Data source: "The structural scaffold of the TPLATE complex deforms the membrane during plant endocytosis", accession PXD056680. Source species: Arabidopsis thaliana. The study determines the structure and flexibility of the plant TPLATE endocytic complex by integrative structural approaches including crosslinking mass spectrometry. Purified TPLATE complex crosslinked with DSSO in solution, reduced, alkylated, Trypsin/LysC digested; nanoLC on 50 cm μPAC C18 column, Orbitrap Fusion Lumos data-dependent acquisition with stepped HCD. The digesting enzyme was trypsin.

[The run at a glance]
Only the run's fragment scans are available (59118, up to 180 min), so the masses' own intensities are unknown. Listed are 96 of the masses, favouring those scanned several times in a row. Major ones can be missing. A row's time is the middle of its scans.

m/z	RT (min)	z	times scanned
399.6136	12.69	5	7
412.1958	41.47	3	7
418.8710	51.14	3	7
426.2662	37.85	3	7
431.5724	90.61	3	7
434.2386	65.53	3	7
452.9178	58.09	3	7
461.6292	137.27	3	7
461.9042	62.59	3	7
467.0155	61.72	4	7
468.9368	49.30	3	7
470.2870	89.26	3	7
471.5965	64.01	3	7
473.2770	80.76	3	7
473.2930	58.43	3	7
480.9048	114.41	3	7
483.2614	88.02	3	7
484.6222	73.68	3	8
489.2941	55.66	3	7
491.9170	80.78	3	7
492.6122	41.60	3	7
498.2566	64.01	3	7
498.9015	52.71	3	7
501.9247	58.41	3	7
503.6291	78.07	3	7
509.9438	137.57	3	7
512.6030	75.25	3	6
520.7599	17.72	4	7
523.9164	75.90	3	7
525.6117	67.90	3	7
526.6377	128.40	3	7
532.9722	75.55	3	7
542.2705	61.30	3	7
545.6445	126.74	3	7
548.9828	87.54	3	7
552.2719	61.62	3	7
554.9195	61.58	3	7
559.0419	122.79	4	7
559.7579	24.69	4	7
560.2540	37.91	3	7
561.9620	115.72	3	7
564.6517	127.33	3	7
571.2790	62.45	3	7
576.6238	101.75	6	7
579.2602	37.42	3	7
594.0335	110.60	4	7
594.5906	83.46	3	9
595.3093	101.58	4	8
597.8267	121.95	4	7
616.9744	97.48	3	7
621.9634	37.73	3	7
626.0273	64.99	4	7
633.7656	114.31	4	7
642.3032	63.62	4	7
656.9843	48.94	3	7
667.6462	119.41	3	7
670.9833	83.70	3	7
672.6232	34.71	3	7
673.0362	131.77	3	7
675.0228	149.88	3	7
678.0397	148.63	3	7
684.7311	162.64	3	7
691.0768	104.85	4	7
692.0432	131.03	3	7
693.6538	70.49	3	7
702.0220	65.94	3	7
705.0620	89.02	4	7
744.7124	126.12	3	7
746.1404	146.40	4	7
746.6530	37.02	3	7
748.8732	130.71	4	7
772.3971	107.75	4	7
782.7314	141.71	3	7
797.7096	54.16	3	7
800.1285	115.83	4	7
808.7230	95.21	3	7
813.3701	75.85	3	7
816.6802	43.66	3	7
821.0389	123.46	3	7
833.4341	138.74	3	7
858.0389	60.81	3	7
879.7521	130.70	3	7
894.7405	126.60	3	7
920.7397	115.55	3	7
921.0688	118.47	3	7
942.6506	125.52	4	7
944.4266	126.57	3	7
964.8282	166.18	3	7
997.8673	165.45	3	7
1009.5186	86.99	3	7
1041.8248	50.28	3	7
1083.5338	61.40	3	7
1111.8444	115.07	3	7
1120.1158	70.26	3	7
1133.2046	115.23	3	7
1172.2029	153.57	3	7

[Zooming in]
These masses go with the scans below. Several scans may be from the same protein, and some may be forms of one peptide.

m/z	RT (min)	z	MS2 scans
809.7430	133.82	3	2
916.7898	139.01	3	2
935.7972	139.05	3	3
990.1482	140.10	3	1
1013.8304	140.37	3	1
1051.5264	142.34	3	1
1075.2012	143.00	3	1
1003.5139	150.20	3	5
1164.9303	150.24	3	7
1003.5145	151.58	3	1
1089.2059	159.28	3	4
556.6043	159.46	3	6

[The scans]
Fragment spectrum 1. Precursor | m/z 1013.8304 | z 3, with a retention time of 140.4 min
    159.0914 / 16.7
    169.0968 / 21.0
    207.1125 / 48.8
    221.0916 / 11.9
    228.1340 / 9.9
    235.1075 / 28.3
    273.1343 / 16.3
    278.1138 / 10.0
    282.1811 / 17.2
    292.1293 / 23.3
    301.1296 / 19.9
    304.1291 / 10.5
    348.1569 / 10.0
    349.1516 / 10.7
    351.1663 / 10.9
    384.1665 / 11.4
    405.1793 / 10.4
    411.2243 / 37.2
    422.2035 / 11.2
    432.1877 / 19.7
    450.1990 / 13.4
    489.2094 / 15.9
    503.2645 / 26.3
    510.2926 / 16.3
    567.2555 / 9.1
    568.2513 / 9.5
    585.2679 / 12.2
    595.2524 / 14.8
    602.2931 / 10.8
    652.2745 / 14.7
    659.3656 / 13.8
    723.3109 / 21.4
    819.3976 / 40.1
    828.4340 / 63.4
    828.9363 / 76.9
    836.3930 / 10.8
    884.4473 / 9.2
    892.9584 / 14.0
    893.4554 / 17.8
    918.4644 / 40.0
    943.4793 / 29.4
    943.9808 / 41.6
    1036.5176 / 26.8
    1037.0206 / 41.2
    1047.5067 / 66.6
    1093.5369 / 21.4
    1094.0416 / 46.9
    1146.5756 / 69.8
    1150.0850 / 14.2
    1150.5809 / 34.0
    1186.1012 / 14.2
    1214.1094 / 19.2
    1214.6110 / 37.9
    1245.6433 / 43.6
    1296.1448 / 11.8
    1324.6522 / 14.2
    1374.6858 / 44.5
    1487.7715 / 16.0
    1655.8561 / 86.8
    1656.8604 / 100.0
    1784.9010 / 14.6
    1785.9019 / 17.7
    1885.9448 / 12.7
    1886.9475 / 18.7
Fragment assignments: 503.26 is y4, 659.37 is y5 +R, 819.40 is y6 +C(cam), 918.46 is y7 +V, 1047.51 is y8 +E, 1146.58 is y9 +V, 1245.64 is y10 +V, 1374.69 is y11 +E, 1487.77 is y12 +L, 1655.86 is y14 +PA, 828.43 is y14 2+, 1784.90 is y15 +E, 892.96 is y15 2+, 1885.94 is y16 +T, 943.48 is y16 2+, 1036.52 is y17 2+ +W, 1093.54 is y18 2+ +N, 1150.09 is y19 2+ +L, 1214.11 is y21 2+ +GA, 235.11 is b2 +AY, 292.13 is b3 +G, 450.20 is b5 +TG, 884.45 is y15-NH3 2+, 432.19 is b5-H2O, 595.25 is b6-H2O, 652.27 is b7-H2O, 723.31 is b8-H2O, 836.39 is b9-H2O, 207.11 is a2, 422.20 is a5, 169.10 is internal PA, 221.09 is internal YG, 228.13 is internal LN, 273.13 is internal NW-CO, 278.11 is internal GYG, 282.18 is internal PAL, 301.13 is internal NW, 349.15 is internal GYGA, 411.22 is internal EPAL, 510.29 is internal PALEV, 159.09 is immonium W, 828.94 is y14 2+ 13C, 893.46 is y15 2+ 13C, 943.98 is y16 2+ 13C, 1037.02 is y17 2+ 13C, 1094.04 is y18 2+ 13C, 1150.58 is y19 2+ 13C, 1214.61 is y21 2+ 13C, 1656.86 is y14 13C, 1785.90 is y15 13C, 1886.95 is y16 13C
Peptide candidates:
1. AYGTGYGALNWTEPALEVVEVC(cam)RPC(cam)VK, near certain
Source protein: Protein TPLATE (TPLATE, F4J8D3)

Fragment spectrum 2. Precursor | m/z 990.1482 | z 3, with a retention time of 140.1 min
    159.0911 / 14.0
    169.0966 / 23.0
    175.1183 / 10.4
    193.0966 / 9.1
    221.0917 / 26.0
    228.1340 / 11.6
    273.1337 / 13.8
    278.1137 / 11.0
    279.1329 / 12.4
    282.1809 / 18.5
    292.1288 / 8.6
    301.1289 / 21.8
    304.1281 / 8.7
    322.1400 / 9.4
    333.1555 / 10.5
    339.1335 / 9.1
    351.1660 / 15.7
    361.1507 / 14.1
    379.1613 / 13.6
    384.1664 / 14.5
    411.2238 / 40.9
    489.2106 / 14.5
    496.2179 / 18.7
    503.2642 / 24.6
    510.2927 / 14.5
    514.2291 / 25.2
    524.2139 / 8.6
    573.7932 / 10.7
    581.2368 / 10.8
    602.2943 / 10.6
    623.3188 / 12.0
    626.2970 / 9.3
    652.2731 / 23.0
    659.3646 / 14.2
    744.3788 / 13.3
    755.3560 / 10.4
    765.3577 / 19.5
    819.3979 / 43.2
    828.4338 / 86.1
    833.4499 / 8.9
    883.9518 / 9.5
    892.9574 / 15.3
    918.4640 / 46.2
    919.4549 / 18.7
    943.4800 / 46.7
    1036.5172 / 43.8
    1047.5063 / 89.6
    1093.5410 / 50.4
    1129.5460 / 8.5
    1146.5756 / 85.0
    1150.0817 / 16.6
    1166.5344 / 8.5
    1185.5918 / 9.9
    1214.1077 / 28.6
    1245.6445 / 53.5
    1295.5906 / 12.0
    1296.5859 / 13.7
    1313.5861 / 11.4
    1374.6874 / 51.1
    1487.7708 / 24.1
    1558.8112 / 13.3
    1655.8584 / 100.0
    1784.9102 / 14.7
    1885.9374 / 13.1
Against scan 1, this peptide measures about 71.05 Da lighter. The peaks in common include scan 1's y15, y15 2+, y16, y16 2+, y17 2+, y18 2+, y19 2+ and y21 2+. Moved by the same mass: that scan's b5 to 379.16 (b4 here).
Fragment assignments: 503.26 is y4, 659.36 is y5 +R, 819.40 is y6 +C(cam), 918.46 is y7 +V, 1047.51 is y8 +E, 1146.58 is y9 +V, 573.79 is y9 2+, 1245.64 is y10 +V, 1374.69 is y11 +E, 1487.77 is y12 +L, 1558.81 is y13 +A, 1655.86 is y14 +P, 828.43 is y14 2+, 1784.91 is y15 +E, 892.96 is y15 2+, 1885.94 is y16 +T, 943.48 is y16 2+, 1036.52 is y17 2+ +W, 1093.54 is y18 2+ +N, 1150.08 is y19 2+ +L, 1185.59 is y20 2+ +A, 1214.11 is y21 2+ +G, 221.09 is b2 +YG, 322.14 is b3 +T, 379.16 is b4 +G, 1313.59 is b12, 1129.55 is y9-NH3, 883.95 is y15-H2O 2+, 304.13 is b3-H2O, 361.15 is b4-H2O, 524.21 is b5-H2O, 581.24 is b6-H2O, 652.27 is b7-H2O, 765.36 is b8-H2O, 1166.53 is b11-H2O, 193.10 is a2, 351.17 is a4, 169.10 is internal PA, 228.13 is internal LN, 273.13 is internal NW-CO, 278.11 is internal GYG, 282.18 is internal PAL, 292.13 is internal YGA, 301.13 is internal NW, 411.22 is internal EPAL, 510.29 is internal PALEV, 514.23 is internal WTEP, 159.09 is immonium W
Peptide candidates:
1. YGTGYGALNWTEPALEVVEVC(cam)RPC(cam)VK, near certain
Source protein: Protein TPLATE (TPLATE, F4J8D3)

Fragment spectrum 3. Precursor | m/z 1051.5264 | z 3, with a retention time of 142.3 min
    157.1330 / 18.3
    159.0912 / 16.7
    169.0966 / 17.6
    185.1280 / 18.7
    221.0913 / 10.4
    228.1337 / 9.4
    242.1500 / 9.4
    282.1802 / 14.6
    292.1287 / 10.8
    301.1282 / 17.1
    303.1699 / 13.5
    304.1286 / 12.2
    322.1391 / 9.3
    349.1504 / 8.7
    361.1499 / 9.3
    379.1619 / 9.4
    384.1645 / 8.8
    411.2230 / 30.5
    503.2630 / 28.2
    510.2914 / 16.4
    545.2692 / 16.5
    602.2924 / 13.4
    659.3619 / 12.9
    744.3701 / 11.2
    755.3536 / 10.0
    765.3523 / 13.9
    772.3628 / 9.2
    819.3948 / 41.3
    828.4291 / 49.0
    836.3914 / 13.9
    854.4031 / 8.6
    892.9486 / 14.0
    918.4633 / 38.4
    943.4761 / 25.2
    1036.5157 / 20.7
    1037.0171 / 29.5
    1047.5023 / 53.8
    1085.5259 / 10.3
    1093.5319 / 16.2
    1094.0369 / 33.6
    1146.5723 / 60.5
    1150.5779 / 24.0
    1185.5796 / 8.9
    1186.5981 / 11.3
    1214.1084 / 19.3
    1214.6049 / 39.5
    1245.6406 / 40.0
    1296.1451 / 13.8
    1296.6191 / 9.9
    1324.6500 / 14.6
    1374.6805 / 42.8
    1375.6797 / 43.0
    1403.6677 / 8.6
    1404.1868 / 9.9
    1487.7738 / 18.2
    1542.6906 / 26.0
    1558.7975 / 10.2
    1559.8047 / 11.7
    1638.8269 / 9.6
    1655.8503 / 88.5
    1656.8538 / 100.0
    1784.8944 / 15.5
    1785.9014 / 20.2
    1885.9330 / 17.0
Relative to scan 1, the neutral mass is about 113.09 Da heavier. The peaks in common include that scan's y14 2+, y15, y15 2+, y16, y16 2+, y17 2+, y18 2+ and y21 2+.
Fragment assignments: 503.26 is y4, 659.36 is y5 +R, 819.39 is y6 +C(cam), 918.46 is y7 +V, 1047.50 is y8 +E, 1146.57 is y9 +V, 1245.64 is y10 +V, 1374.68 is y11 +E, 1487.77 is y12 +L, 1558.80 is y13 +A, 1655.85 is y14 +P, 828.43 is y14 2+, 1784.89 is y15 +E, 892.95 is y15 2+, 1885.93 is y16 +T, 943.48 is y16 2+, 1036.52 is y17 2+ +W, 1093.53 is y18 2+ +N, 1214.11 is y21 2+ +GAL, 185.13 is b2 +LA, 854.40 is b9, 1638.83 is y14-NH3, 545.27 is b6-H2O, 765.35 is b8-H2O, 836.39 is b9-H2O, 157.13 is a2, 169.10 is internal PA, 221.09 is internal YG, 228.13 is internal LN, 242.15 is internal GAL, 282.18 is internal PAL, 292.13 is internal AYG, 301.13 is internal NW, 304.13 is internal YGT-H2O, 322.14 is internal YGT, 349.15 is internal GYGA, 379.16 is internal YGTG, 411.22 is internal EPAL, 510.29 is internal PALEV, 159.09 is immonium W, 1037.02 is y17 2+ 13C, 1094.04 is y18 2+ 13C, 1214.60 is y21 2+ 13C, 1375.68 is y11 13C, 1559.80 is y13 13C, 1656.85 is y14 13C, 1785.90 is y15 13C
Peptide candidates:
1. LAYGTGYGALNWTEPALEVVEVC(cam)RPC(cam)VK, near certain
Source protein: Protein TPLATE (TPLATE, F4J8D3)

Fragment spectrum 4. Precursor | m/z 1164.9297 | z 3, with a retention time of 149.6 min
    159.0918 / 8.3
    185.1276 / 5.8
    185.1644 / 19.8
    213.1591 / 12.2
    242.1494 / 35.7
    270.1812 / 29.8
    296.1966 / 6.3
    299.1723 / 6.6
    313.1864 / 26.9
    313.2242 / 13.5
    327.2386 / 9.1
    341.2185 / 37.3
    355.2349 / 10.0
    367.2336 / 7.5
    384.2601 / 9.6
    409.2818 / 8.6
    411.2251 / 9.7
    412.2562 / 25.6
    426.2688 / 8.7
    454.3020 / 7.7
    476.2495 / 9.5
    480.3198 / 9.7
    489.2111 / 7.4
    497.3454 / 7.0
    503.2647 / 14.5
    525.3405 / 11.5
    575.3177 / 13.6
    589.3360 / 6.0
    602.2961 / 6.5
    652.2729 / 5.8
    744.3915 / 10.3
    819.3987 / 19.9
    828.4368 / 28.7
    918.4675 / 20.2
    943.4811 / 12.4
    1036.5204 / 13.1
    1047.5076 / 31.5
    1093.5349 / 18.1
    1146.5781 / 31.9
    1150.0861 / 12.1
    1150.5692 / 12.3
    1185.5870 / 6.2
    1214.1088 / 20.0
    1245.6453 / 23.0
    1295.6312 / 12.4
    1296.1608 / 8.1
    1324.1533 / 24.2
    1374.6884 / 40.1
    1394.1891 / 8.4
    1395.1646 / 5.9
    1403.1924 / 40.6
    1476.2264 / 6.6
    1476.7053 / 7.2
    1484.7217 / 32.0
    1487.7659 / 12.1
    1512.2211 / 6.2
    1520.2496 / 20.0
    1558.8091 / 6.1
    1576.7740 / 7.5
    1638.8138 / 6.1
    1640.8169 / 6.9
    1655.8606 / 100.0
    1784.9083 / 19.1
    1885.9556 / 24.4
Relative to scan 3, this peptide measures about 340.21 Da heavier. Recurring here: that scan's y14, y14 2+, y15, y16, y16 2+, y17 2+, y18 2+ and y21 2+. Shifted by that mass: that scan's b2 to 525.34 (b6 here).
Fragment assignments: 503.26 is y4, 819.40 is y6 +C(cam)R, 918.47 is y7 +V, 1047.51 is y8 +E, 1146.58 is y9 +V, 1245.65 is y10 +V, 1374.69 is y11 +E, 1487.77 is y12 +L, 744.39 is y12 2+, 1558.81 is y13 +A, 1655.86 is y14 +P, 828.44 is y14 2+, 1784.91 is y15 +E, 1885.96 is y16 +T, 943.48 is y16 2+, 1036.52 is y17 2+ +W, 1093.53 is y18 2+ +N, 1150.09 is y19 2+ +L, 1214.11 is y21 2+ +GA, 1295.63 is y22 2+ +Y, 1324.15 is y23 2+ +G, 1403.19 is y25 2+ +GT, 1484.72 is y26 2+ +Y, 1520.25 is y27 2+ +A, 1576.77 is y28 2+ +L, 1640.82 is y30 2+ +GA, 213.16 is b2 +VI, 270.18 is b3 +G, 341.22 is b4 +A, 454.30 is b5 +L, 525.34 is b6 +A, 1394.19 is y25-H2O 2+, 185.16 is a2, 313.22 is a4, 497.35 is a6, 185.13 is internal AL, 242.15 is internal IGA, 299.17 is internal ALN, 313.19 is internal GALA, 355.23 is internal IGAL, 411.23 is internal EPAL, 159.09 is immonium W
Peptide candidates:
1. VIGALAYGTGYGALNWTEPALEVVEVC(cam)RPC(cam)VK, near certain
Source protein: Protein TPLATE (TPLATE, F4J8D3)

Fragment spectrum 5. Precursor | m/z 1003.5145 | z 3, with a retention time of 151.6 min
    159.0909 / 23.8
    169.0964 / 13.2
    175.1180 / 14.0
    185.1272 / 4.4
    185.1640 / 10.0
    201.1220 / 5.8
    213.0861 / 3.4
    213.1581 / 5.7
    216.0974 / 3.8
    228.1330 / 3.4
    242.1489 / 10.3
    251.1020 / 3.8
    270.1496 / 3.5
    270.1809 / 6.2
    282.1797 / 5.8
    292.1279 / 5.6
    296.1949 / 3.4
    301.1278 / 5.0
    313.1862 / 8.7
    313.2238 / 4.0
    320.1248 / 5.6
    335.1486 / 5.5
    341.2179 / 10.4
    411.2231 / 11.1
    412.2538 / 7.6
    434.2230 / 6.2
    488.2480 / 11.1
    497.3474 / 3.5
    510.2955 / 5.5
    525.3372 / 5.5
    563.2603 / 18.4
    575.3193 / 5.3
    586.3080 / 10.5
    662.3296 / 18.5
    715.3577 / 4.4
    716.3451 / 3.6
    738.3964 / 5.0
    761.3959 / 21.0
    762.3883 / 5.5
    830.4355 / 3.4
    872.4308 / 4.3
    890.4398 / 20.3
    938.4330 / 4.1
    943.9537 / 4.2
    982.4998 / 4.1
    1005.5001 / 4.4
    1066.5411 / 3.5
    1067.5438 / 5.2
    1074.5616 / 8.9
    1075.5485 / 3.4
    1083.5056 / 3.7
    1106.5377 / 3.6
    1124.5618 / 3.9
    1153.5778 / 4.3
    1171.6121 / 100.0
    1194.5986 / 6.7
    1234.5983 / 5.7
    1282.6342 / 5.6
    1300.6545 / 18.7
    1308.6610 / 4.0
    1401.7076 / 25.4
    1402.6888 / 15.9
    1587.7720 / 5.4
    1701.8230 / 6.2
Relative to scan 4, this peptide measures about 484.25 Da lighter. The peaks in common include that scan's b2, b3, b4 and b6. Shifted by that mass: scan 4's y6 to 335.15 (y2 here), y7 to 434.22 (y3 here), y8 to 563.26 (y4 here), y9 to 662.33 (y5 here), y10 to 761.40 (y6 here).
Fragment assignments: 175.12 is y1 +R, 335.15 is y2 +C(cam), 434.22 is y3 +V, 563.26 is y4 +E, 662.33 is y5 +V, 761.40 is y6 +V, 890.44 is y7 +E, 1074.56 is y9 +AL, 1171.61 is y10 +P, 586.31 is y10 2+, 1300.65 is y11 +E, 1401.71 is y12 +T, 1587.77 is y13 +W, 1701.82 is y14 +N, 213.16 is b2 +VI, 270.18 is b3 +G, 341.22 is b4 +A, 525.34 is b6 +LA, 1066.54 is b11, 1194.60 is b13 +GA, 872.43 is y7-H2O, 1282.63 is y11-H2O, 185.16 is a2, 313.22 is a4, 497.35 is a6, 169.10 is internal PA, 185.13 is internal AL, 216.10 is internal GTG, 228.13 is internal LN, 242.15 is internal IGA, 282.18 is internal PAL, 292.13 is internal AYG, 301.13 is internal NW, 313.19 is internal GALA, 411.22 is internal EPAL, 159.09 is immonium W
Peptide candidates:
1. VIGALAYGTGYGALNWTEPALEVVEVC(cam)R, near certain
Source protein: Protein TPLATE (TPLATE, F4J8D3)

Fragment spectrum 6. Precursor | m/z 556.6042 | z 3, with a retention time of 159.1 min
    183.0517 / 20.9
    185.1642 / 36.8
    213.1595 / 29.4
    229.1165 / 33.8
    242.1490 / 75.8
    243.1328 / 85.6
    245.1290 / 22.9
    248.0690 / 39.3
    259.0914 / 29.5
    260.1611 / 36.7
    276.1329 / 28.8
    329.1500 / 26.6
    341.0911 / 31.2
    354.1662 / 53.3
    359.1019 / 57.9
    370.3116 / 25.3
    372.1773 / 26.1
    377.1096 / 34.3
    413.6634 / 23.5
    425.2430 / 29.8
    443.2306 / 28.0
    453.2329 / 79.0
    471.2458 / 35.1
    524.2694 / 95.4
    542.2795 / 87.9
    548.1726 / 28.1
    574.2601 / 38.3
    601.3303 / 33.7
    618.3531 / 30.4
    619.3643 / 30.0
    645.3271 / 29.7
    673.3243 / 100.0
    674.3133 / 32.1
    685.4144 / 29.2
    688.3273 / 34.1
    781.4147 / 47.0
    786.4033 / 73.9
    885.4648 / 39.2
Fragment assignments: 260.16 is y2 +QL, 259.09 is b2 +EE, 372.18 is b3 +L, 471.25 is b4 +V, 542.28 is b5 +A, 673.32 is b6 +M, 786.40 is b7 +L, 885.46 is b8 +V, 242.15 is y2-H2O, 243.13 is y2-NH3, 354.17 is b3-H2O, 453.23 is b4-H2O, 524.27 is b5-H2O, 645.33 is a6, 185.16 is internal LV-CO, 213.16 is internal LV, 229.12 is internal VE, 248.07 is internal SC(cam), 276.13 is internal FQ, 359.10 is internal ESC(cam)-H2O, 377.11 is internal ESC(cam)
Peptide candidates:
1. EELVAMLVESC(cam)FQL, near certain
Source protein: Protein TPLATE (TPLATE, F4J8D3)

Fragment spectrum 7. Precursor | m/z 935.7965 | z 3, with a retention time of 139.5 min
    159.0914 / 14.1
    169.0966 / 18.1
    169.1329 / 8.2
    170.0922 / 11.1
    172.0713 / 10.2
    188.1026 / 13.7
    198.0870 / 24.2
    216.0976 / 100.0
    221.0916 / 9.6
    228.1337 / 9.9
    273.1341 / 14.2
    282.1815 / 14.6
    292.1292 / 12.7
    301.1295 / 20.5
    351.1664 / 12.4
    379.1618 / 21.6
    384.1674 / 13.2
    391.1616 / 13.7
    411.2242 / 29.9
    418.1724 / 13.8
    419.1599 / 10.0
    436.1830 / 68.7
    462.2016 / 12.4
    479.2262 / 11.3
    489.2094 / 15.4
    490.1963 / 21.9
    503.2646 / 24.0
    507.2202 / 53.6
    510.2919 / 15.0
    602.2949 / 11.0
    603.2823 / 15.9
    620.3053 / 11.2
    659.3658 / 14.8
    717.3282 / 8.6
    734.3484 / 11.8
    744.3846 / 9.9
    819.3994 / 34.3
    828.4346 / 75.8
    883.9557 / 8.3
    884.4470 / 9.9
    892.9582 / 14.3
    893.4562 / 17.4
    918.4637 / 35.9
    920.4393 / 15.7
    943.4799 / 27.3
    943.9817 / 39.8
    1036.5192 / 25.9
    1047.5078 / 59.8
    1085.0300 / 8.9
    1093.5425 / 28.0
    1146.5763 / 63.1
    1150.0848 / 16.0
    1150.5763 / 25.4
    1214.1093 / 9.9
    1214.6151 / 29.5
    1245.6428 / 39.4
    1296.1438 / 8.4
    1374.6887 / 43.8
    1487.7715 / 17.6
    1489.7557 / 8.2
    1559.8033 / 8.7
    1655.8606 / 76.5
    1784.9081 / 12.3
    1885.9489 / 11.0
Relative to scan 2, the neutral mass is about 163.06 Da lighter. Recurring here: that scan's y15, y15 2+, y16, y16 2+, y17 2+, y18 2+, y19 2+ and y21 2+.
Fragment assignments: 503.26 is y4, 659.37 is y5 +R, 819.40 is y6 +C(cam), 918.46 is y7 +V, 1047.51 is y8 +E, 1146.58 is y9 +V, 1245.64 is y10 +V, 1374.69 is y11 +E, 1487.77 is y12 +L, 744.38 is y12 2+, 1655.86 is y14 +PA, 828.43 is y14 2+, 1784.91 is y15 +E, 892.96 is y15 2+, 1885.95 is y16 +T, 943.48 is y16 2+, 1036.52 is y17 2+ +W, 1093.54 is y18 2+ +N, 1150.08 is y19 2+ +L, 1214.11 is y21 2+ +GA, 216.10 is b3 +GTG, 379.16 is b4 +Y, 436.18 is b5 +G, 507.22 is b6 +A, 620.31 is b7 +L, 734.35 is b8 +N, 883.96 is y15-H2O 2+, 884.45 is y15-NH3 2+, 1085.03 is y18-NH3 2+, 198.09 is b3-H2O, 418.17 is b5-H2O, 489.21 is b6-H2O, 602.29 is b7-H2O, 188.10 is a3, 351.17 is a4, 479.23 is a6, 169.10 is internal PA, 221.09 is internal GY, 228.13 is internal LN, 273.13 is internal NW-CO, 282.18 is internal PAL, 292.13 is internal YGA, 301.13 is internal NW, 411.22 is internal EPAL, 510.29 is internal PALEV, 159.09 is immonium W, 893.46 is y15 2+ 13C, 943.98 is y16 2+ 13C
Peptide candidates:
1. GTGYGALNWTEPALEVVEVC(cam)RPC(cam)VK, near certain
Source protein: Protein TPLATE (TPLATE, F4J8D3)

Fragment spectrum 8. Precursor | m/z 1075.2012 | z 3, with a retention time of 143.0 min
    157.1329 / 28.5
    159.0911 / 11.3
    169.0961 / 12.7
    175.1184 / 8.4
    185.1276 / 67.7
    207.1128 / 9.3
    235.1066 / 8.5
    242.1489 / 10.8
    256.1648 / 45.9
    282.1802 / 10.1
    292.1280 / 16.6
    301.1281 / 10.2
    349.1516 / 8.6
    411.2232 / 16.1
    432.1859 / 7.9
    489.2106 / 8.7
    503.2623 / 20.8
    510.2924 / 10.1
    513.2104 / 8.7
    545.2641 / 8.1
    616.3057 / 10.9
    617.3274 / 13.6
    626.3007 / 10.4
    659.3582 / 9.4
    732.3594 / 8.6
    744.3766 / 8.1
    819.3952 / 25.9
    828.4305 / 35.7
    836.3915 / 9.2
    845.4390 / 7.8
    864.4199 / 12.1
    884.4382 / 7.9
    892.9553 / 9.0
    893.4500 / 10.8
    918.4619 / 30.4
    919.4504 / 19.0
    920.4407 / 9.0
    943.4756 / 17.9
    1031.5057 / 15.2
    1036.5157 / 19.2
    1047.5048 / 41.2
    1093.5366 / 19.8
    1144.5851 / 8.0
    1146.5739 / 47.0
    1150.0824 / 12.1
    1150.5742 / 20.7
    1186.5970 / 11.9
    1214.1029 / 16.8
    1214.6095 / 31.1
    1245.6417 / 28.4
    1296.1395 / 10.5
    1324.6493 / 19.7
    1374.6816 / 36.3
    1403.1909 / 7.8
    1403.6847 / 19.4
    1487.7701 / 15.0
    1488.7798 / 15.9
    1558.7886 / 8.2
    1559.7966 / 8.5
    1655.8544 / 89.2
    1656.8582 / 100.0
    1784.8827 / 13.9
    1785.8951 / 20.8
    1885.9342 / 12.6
Relative to scan 3, the neutral mass is about 71.02 Da heavier. The peaks in common include that scan's y14 2+, y15, y15 2+, y16, y16 2+, y17 2+, y18 2+ and y21 2+.
Fragment assignments: 503.26 is y4, 659.36 is y5 +R, 819.40 is y6 +C(cam), 918.46 is y7 +V, 1047.50 is y8 +E, 1146.57 is y9 +V, 1245.64 is y10 +V, 1374.68 is y11 +E, 1487.77 is y12 +L, 1558.79 is y13 +A, 1655.85 is y14 +P, 828.43 is y14 2+, 1784.88 is y15 +E, 892.96 is y15 2+, 1885.93 is y16 +T, 943.48 is y16 2+, 1036.52 is y17 2+ +W, 1093.54 is y18 2+ +N, 1150.08 is y19 2+ +L, 1214.10 is y21 2+ +GA, 1403.19 is y25 2+, 185.13 is b2 +AL, 256.16 is b3 +A, 884.44 is y15-NH3 2+, 616.31 is b7-H2O, 836.39 is b9-H2O, 157.13 is a2, 169.10 is internal PA, 207.11 is internal AY-CO, 235.11 is internal AY, 242.15 is internal GAL, 282.18 is internal PAL, 292.13 is internal AYG, 301.13 is internal NW, 349.15 is internal GYGA, 411.22 is internal EPAL, 510.29 is internal PALEV, 159.09 is immonium W, 893.45 is y15 2+ 13C, 1150.57 is y19 2+ 13C, 1214.61 is y21 2+ 13C, 1403.68 is y25 2+ 13C, 1488.78 is y12 13C, 1559.80 is y13 13C, 1656.86 is y14 13C, 1785.90 is y15 13C
Peptide candidates:
1. ALAYGTGYGALNWTEPALEVVEVC(cam)RPC(cam)VK, near certain
Source protein: Protein TPLATE (TPLATE, F4J8D3)

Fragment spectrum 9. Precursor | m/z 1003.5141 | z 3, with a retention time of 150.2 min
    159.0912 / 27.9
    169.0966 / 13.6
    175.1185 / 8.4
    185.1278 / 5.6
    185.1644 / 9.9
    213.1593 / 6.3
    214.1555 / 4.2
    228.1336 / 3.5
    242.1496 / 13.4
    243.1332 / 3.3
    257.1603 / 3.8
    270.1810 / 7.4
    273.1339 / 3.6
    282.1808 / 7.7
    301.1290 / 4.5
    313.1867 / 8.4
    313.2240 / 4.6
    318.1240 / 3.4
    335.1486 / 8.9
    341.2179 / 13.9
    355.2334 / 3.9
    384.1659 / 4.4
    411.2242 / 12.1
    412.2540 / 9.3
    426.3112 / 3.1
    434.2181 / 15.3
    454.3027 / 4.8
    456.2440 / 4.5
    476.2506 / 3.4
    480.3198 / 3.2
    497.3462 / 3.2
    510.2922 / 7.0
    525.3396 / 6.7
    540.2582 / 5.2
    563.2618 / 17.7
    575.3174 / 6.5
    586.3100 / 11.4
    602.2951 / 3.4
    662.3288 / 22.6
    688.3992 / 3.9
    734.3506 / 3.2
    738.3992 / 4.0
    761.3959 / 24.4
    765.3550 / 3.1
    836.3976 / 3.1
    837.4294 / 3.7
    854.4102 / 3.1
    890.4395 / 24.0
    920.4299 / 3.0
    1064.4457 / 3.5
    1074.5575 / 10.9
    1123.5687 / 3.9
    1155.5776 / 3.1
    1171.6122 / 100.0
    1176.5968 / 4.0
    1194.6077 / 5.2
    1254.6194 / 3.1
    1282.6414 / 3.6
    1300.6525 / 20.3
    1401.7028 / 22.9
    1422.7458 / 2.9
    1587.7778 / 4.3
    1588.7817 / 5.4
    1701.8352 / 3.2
The same precursor as scan 5. Recurring here: scan 5's y7, y9, y10, y10 2+, y11, y12, y13 and y14.
Fragment assignments: 175.12 is y1 +R, 335.15 is y2 +C(cam), 434.22 is y3 +V, 563.26 is y4 +E, 662.33 is y5 +V, 761.40 is y6 +V, 890.44 is y7 +E, 1074.56 is y9 +AL, 1171.61 is y10 +P, 586.31 is y10 2+, 1300.65 is y11 +E, 1401.70 is y12 +T, 1587.78 is y13 +W, 1701.84 is y14 +N, 213.16 is b2 +VI, 270.18 is b3 +G, 341.22 is b4 +A, 454.30 is b5 +L, 525.34 is b6 +A, 688.40 is b7 +Y, 1123.57 is b12, 1194.61 is b13 +A, 318.12 is y2-NH3, 1282.64 is y11-H2O, 1176.60 is b13-H2O, 185.16 is a2, 313.22 is a4, 497.35 is a6, 169.10 is internal PA, 185.13 is internal AL, 228.13 is internal LN, 242.15 is internal IGA, 243.13 is internal LE, 273.13 is internal NW-CO, 282.18 is internal PAL, 301.13 is internal NW, 313.19 is internal GALA, 355.23 is internal IGAL, 411.22 is internal EPAL, 510.29 is internal PALEV, 159.09 is immonium W, 1588.78 is y13 13C
Peptide candidates:
1. VIGALAYGTGYGALNWTEPALEVVEVC(cam)R, near certain
Source protein: Protein TPLATE (TPLATE, F4J8D3)

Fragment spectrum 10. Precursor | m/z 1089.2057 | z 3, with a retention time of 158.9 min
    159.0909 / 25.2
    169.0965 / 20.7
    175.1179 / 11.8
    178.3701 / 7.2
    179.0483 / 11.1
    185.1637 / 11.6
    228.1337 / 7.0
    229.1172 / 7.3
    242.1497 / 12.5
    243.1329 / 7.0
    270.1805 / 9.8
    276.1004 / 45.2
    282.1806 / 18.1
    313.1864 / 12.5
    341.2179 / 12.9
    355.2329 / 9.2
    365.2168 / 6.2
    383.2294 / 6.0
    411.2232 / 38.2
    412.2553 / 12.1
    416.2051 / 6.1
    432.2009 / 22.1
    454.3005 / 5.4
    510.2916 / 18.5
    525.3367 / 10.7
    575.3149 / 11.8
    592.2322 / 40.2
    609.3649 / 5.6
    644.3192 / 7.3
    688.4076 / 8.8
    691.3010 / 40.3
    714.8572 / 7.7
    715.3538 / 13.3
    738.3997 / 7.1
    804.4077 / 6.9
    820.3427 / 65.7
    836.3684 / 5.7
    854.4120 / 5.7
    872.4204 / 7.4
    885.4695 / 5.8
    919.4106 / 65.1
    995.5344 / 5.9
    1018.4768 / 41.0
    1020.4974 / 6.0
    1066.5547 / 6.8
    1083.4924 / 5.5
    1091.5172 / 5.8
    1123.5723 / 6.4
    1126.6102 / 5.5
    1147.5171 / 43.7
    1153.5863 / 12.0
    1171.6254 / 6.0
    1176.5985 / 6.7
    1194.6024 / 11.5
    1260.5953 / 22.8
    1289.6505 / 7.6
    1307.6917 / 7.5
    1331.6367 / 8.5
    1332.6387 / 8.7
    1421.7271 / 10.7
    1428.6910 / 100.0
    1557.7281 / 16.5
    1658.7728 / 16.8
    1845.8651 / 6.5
Against scan 4, the neutral mass is about 227.17 Da lighter. Shared peaks include scan 4's b3, b4, b5 and b6. Moved by the same mass: scan 4's y4 to 276.10 (y2 here), y6 to 592.23 (y4 here), y7 to 691.30 (y5 here), y8 to 820.34 (y6 here), y9 to 919.41 (y7 here).
Fragment assignments: 179.05 is y1 +C(cam), 276.10 is y2 +P, 432.20 is y3 +R, 592.23 is y4 +C(cam), 691.30 is y5 +V, 820.34 is y6 +E, 919.41 is y7 +V, 1018.48 is y8 +V, 1147.52 is y9 +E, 1260.60 is y10 +L, 1331.64 is y11 +A, 1428.69 is y12 +P, 714.86 is y12 2+, 1557.73 is y13 +E, 1658.77 is y14 +T, 270.18 is b3 +VIG, 341.22 is b4 +A, 454.30 is b5 +L, 525.34 is b6 +A, 688.41 is b7 +Y, 1066.55 is b11, 1123.57 is b12 +G, 1194.60 is b13 +A, 1307.69 is b14 +L, 1421.73 is b15 +N, 1091.52 is y19-H2O 2+, 885.47 is b10-H2O, 1176.60 is b13-H2O, 185.16 is a2, 169.10 is internal PA, 228.13 is internal LN, 229.12 is internal EV, 242.15 is internal IGA, 243.13 is internal LE, 282.18 is internal PAL, 313.19 is internal GALA, 355.23 is internal IGAL, 411.22 is internal EPAL, 416.21 is internal VC(cam)R, 510.29 is internal PALEV, 159.09 is immonium W, 715.35 is y12 2+ 13C, 1332.64 is y11 13C
Peptide candidates:
1. VIGALAYGTGYGALNWTEPALEVVEVC(cam)RPC(cam), near certain
Source protein: Protein TPLATE (TPLATE, F4J8D3)

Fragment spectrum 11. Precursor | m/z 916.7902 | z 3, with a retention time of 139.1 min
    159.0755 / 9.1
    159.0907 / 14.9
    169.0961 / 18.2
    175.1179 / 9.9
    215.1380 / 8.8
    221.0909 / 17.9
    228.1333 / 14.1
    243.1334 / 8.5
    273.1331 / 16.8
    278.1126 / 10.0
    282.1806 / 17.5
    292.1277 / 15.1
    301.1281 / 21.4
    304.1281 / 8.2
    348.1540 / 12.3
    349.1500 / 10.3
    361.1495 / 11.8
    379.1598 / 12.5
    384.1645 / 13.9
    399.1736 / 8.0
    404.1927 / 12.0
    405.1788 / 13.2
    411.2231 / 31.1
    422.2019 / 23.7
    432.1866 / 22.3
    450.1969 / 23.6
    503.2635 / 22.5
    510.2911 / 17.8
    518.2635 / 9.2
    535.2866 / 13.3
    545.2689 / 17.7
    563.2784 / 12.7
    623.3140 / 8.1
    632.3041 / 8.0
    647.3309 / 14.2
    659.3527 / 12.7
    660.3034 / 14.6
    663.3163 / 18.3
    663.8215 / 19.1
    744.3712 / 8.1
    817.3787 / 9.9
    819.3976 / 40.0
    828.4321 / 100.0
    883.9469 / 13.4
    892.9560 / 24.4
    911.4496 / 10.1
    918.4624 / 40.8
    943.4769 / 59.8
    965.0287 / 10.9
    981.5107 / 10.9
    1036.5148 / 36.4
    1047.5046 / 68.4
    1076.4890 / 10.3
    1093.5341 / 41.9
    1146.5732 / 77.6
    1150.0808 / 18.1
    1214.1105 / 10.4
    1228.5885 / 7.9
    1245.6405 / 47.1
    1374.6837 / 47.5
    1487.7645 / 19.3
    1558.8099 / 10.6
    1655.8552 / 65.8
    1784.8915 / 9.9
Relative to scan 7, the neutral mass is about 57.02 Da lighter. Shared peaks include that scan's y14 2+, y15, y15 2+, y16 2+, y17 2+, y18 2+, y19 2+ and y21 2+. Moved by the same mass: scan 7's b3 to 159.08 (b2 here), b5 to 379.16 (b4 here), b6 to 450.20 (b5 here), b7 to 563.28 (b6 here).
Fragment assignments: 503.26 is y4, 819.40 is y6 +C(cam)R, 918.46 is y7 +V, 1047.50 is y8 +E, 1146.57 is y9 +V, 1245.64 is y10 +V, 1487.76 is y12 +LE, 1558.81 is y13 +A, 1655.86 is y14 +P, 828.43 is y14 2+, 1784.89 is y15 +E, 892.96 is y15 2+, 943.48 is y16 2+ +T, 1036.51 is y17 2+ +W, 1093.53 is y18 2+ +N, 1150.08 is y19 2+ +L, 1214.11 is y21 2+ +GA, 159.08 is b2 +TG, 379.16 is b4 +YG, 450.20 is b5 +A, 563.28 is b6 +L, 883.95 is y15-H2O 2+, 304.13 is b3-H2O, 361.15 is b4-H2O, 432.19 is b5-H2O, 545.27 is b6-H2O, 660.30 is b7-NH3, 422.20 is a5, 535.29 is a6, 169.10 is internal PA, 215.14 is internal LE-CO, 221.09 is internal GY, 228.13 is internal LN, 243.13 is internal LE, 273.13 is internal NW-CO, 278.11 is internal GYG, 282.18 is internal PAL, 292.13 is internal YGA, 301.13 is internal NW, 349.15 is internal GYGA, 411.22 is internal EPAL, 510.29 is internal PALEV, 159.09 is immonium W
Peptide candidates:
1. TGYGALNWTEPALEVVEVC(cam)RPC(cam)VK, near certain
Source protein: Protein TPLATE (TPLATE, F4J8D3)

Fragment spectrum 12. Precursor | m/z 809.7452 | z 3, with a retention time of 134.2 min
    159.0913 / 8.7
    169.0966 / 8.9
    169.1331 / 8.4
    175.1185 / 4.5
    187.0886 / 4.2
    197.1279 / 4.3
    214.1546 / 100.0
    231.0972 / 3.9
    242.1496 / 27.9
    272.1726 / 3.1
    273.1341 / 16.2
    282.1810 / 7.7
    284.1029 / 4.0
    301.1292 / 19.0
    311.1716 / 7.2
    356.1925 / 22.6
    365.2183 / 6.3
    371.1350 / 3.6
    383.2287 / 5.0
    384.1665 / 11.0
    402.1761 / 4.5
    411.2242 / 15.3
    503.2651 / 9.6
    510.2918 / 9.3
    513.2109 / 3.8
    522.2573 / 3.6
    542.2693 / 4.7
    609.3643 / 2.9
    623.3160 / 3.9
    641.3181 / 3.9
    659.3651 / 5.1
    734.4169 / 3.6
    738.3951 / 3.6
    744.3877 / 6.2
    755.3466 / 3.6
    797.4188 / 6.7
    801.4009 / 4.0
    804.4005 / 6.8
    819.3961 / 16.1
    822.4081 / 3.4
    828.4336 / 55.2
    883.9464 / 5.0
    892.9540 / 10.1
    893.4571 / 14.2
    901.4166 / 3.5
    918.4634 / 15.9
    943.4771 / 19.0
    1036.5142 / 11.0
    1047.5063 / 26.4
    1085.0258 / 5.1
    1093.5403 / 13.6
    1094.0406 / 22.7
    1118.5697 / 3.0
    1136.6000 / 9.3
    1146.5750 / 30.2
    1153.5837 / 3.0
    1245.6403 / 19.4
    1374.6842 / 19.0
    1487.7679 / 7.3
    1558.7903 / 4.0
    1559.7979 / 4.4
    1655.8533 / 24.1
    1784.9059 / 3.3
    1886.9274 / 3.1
Relative to scan 11, this peptide measures about 321.14 Da lighter. Shared peaks include scan 11's y12, y14, y14 2+, y15, y15 2+, y16 2+, y17 2+ and y18 2+. Moved by the same mass: scan 11's b6 to 242.15 (b3 here).
Fragment assignments: 503.27 is y4, 659.37 is y5 +R, 819.40 is y6 +C(cam), 918.46 is y7 +V, 1047.51 is y8 +E, 1146.58 is y9 +V, 1245.64 is y10 +V, 1374.68 is y11 +E, 1487.77 is y12 +L, 744.39 is y12 2+, 1655.85 is y14 +PA, 828.43 is y14 2+, 1784.91 is y15 +E, 892.95 is y15 2+, 943.48 is y16 2+ +T, 1036.51 is y17 2+ +W, 1093.54 is y18 2+ +N, 242.15 is b3 +GAL, 356.19 is b4 +N, 542.27 is b5 +W, 883.95 is y15-H2O 2+, 1085.03 is y18-NH3 2+, 214.15 is a3, 169.10 is internal PA, 231.10 is internal TE, 273.13 is internal NW-CO, 282.18 is internal PAL, 301.13 is internal NW, 384.17 is internal NWT-H2O, 402.18 is internal NWT, 411.22 is internal EPAL, 510.29 is internal PALEV, 609.36 is internal PALEVV, 159.09 is immonium W, 893.46 is y15 2+ 13C, 1094.04 is y18 2+ 13C
Peptide candidates:
1. GALNWTEPALEVVEVC(cam)RPC(cam)VK, near certain
Source protein: Protein TPLATE (TPLATE, F4J8D3)

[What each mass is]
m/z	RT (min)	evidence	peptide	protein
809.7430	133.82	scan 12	GALNWTEPALEVVEVC(cam)RPC(cam)VK	TPLATE
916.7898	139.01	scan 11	TGYGALNWTEPALEVVEVC(cam)RPC(cam)VK	TPLATE
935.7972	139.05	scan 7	GTGYGALNWTEPALEVVEVC(cam)RPC(cam)VK	TPLATE
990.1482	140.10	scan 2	YGTGYGALNWTEPALEVVEVC(cam)RPC(cam)VK	TPLATE
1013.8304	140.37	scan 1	AYGTGYGALNWTEPALEVVEVC(cam)RPC(cam)VK	TPLATE
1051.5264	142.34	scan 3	LAYGTGYGALNWTEPALEVVEVC(cam)RPC(cam)VK	TPLATE
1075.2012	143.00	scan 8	ALAYGTGYGALNWTEPALEVVEVC(cam)RPC(cam)VK	TPLATE
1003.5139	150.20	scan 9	VIGALAYGTGYGALNWTEPALEVVEVC(cam)R	TPLATE
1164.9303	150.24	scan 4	VIGALAYGTGYGALNWTEPALEVVEVC(cam)RPC(cam)VK	TPLATE
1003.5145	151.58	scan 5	VIGALAYGTGYGALNWTEPALEVVEVC(cam)R	TPLATE
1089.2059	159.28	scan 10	VIGALAYGTGYGALNWTEPALEVVEVC(cam)RPC(cam)	TPLATE
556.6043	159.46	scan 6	EELVAMLVESC(cam)FQL	TPLATE

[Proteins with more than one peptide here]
- Scans 1, 2, 3, 4, 5, 6, 7, 8, 9, 10, 11 and 12: 11 peptides of Protein TPLATE (TPLATE, F4J8D3). These scans cover residues 456-469 and 485-516 of its 1176 residues.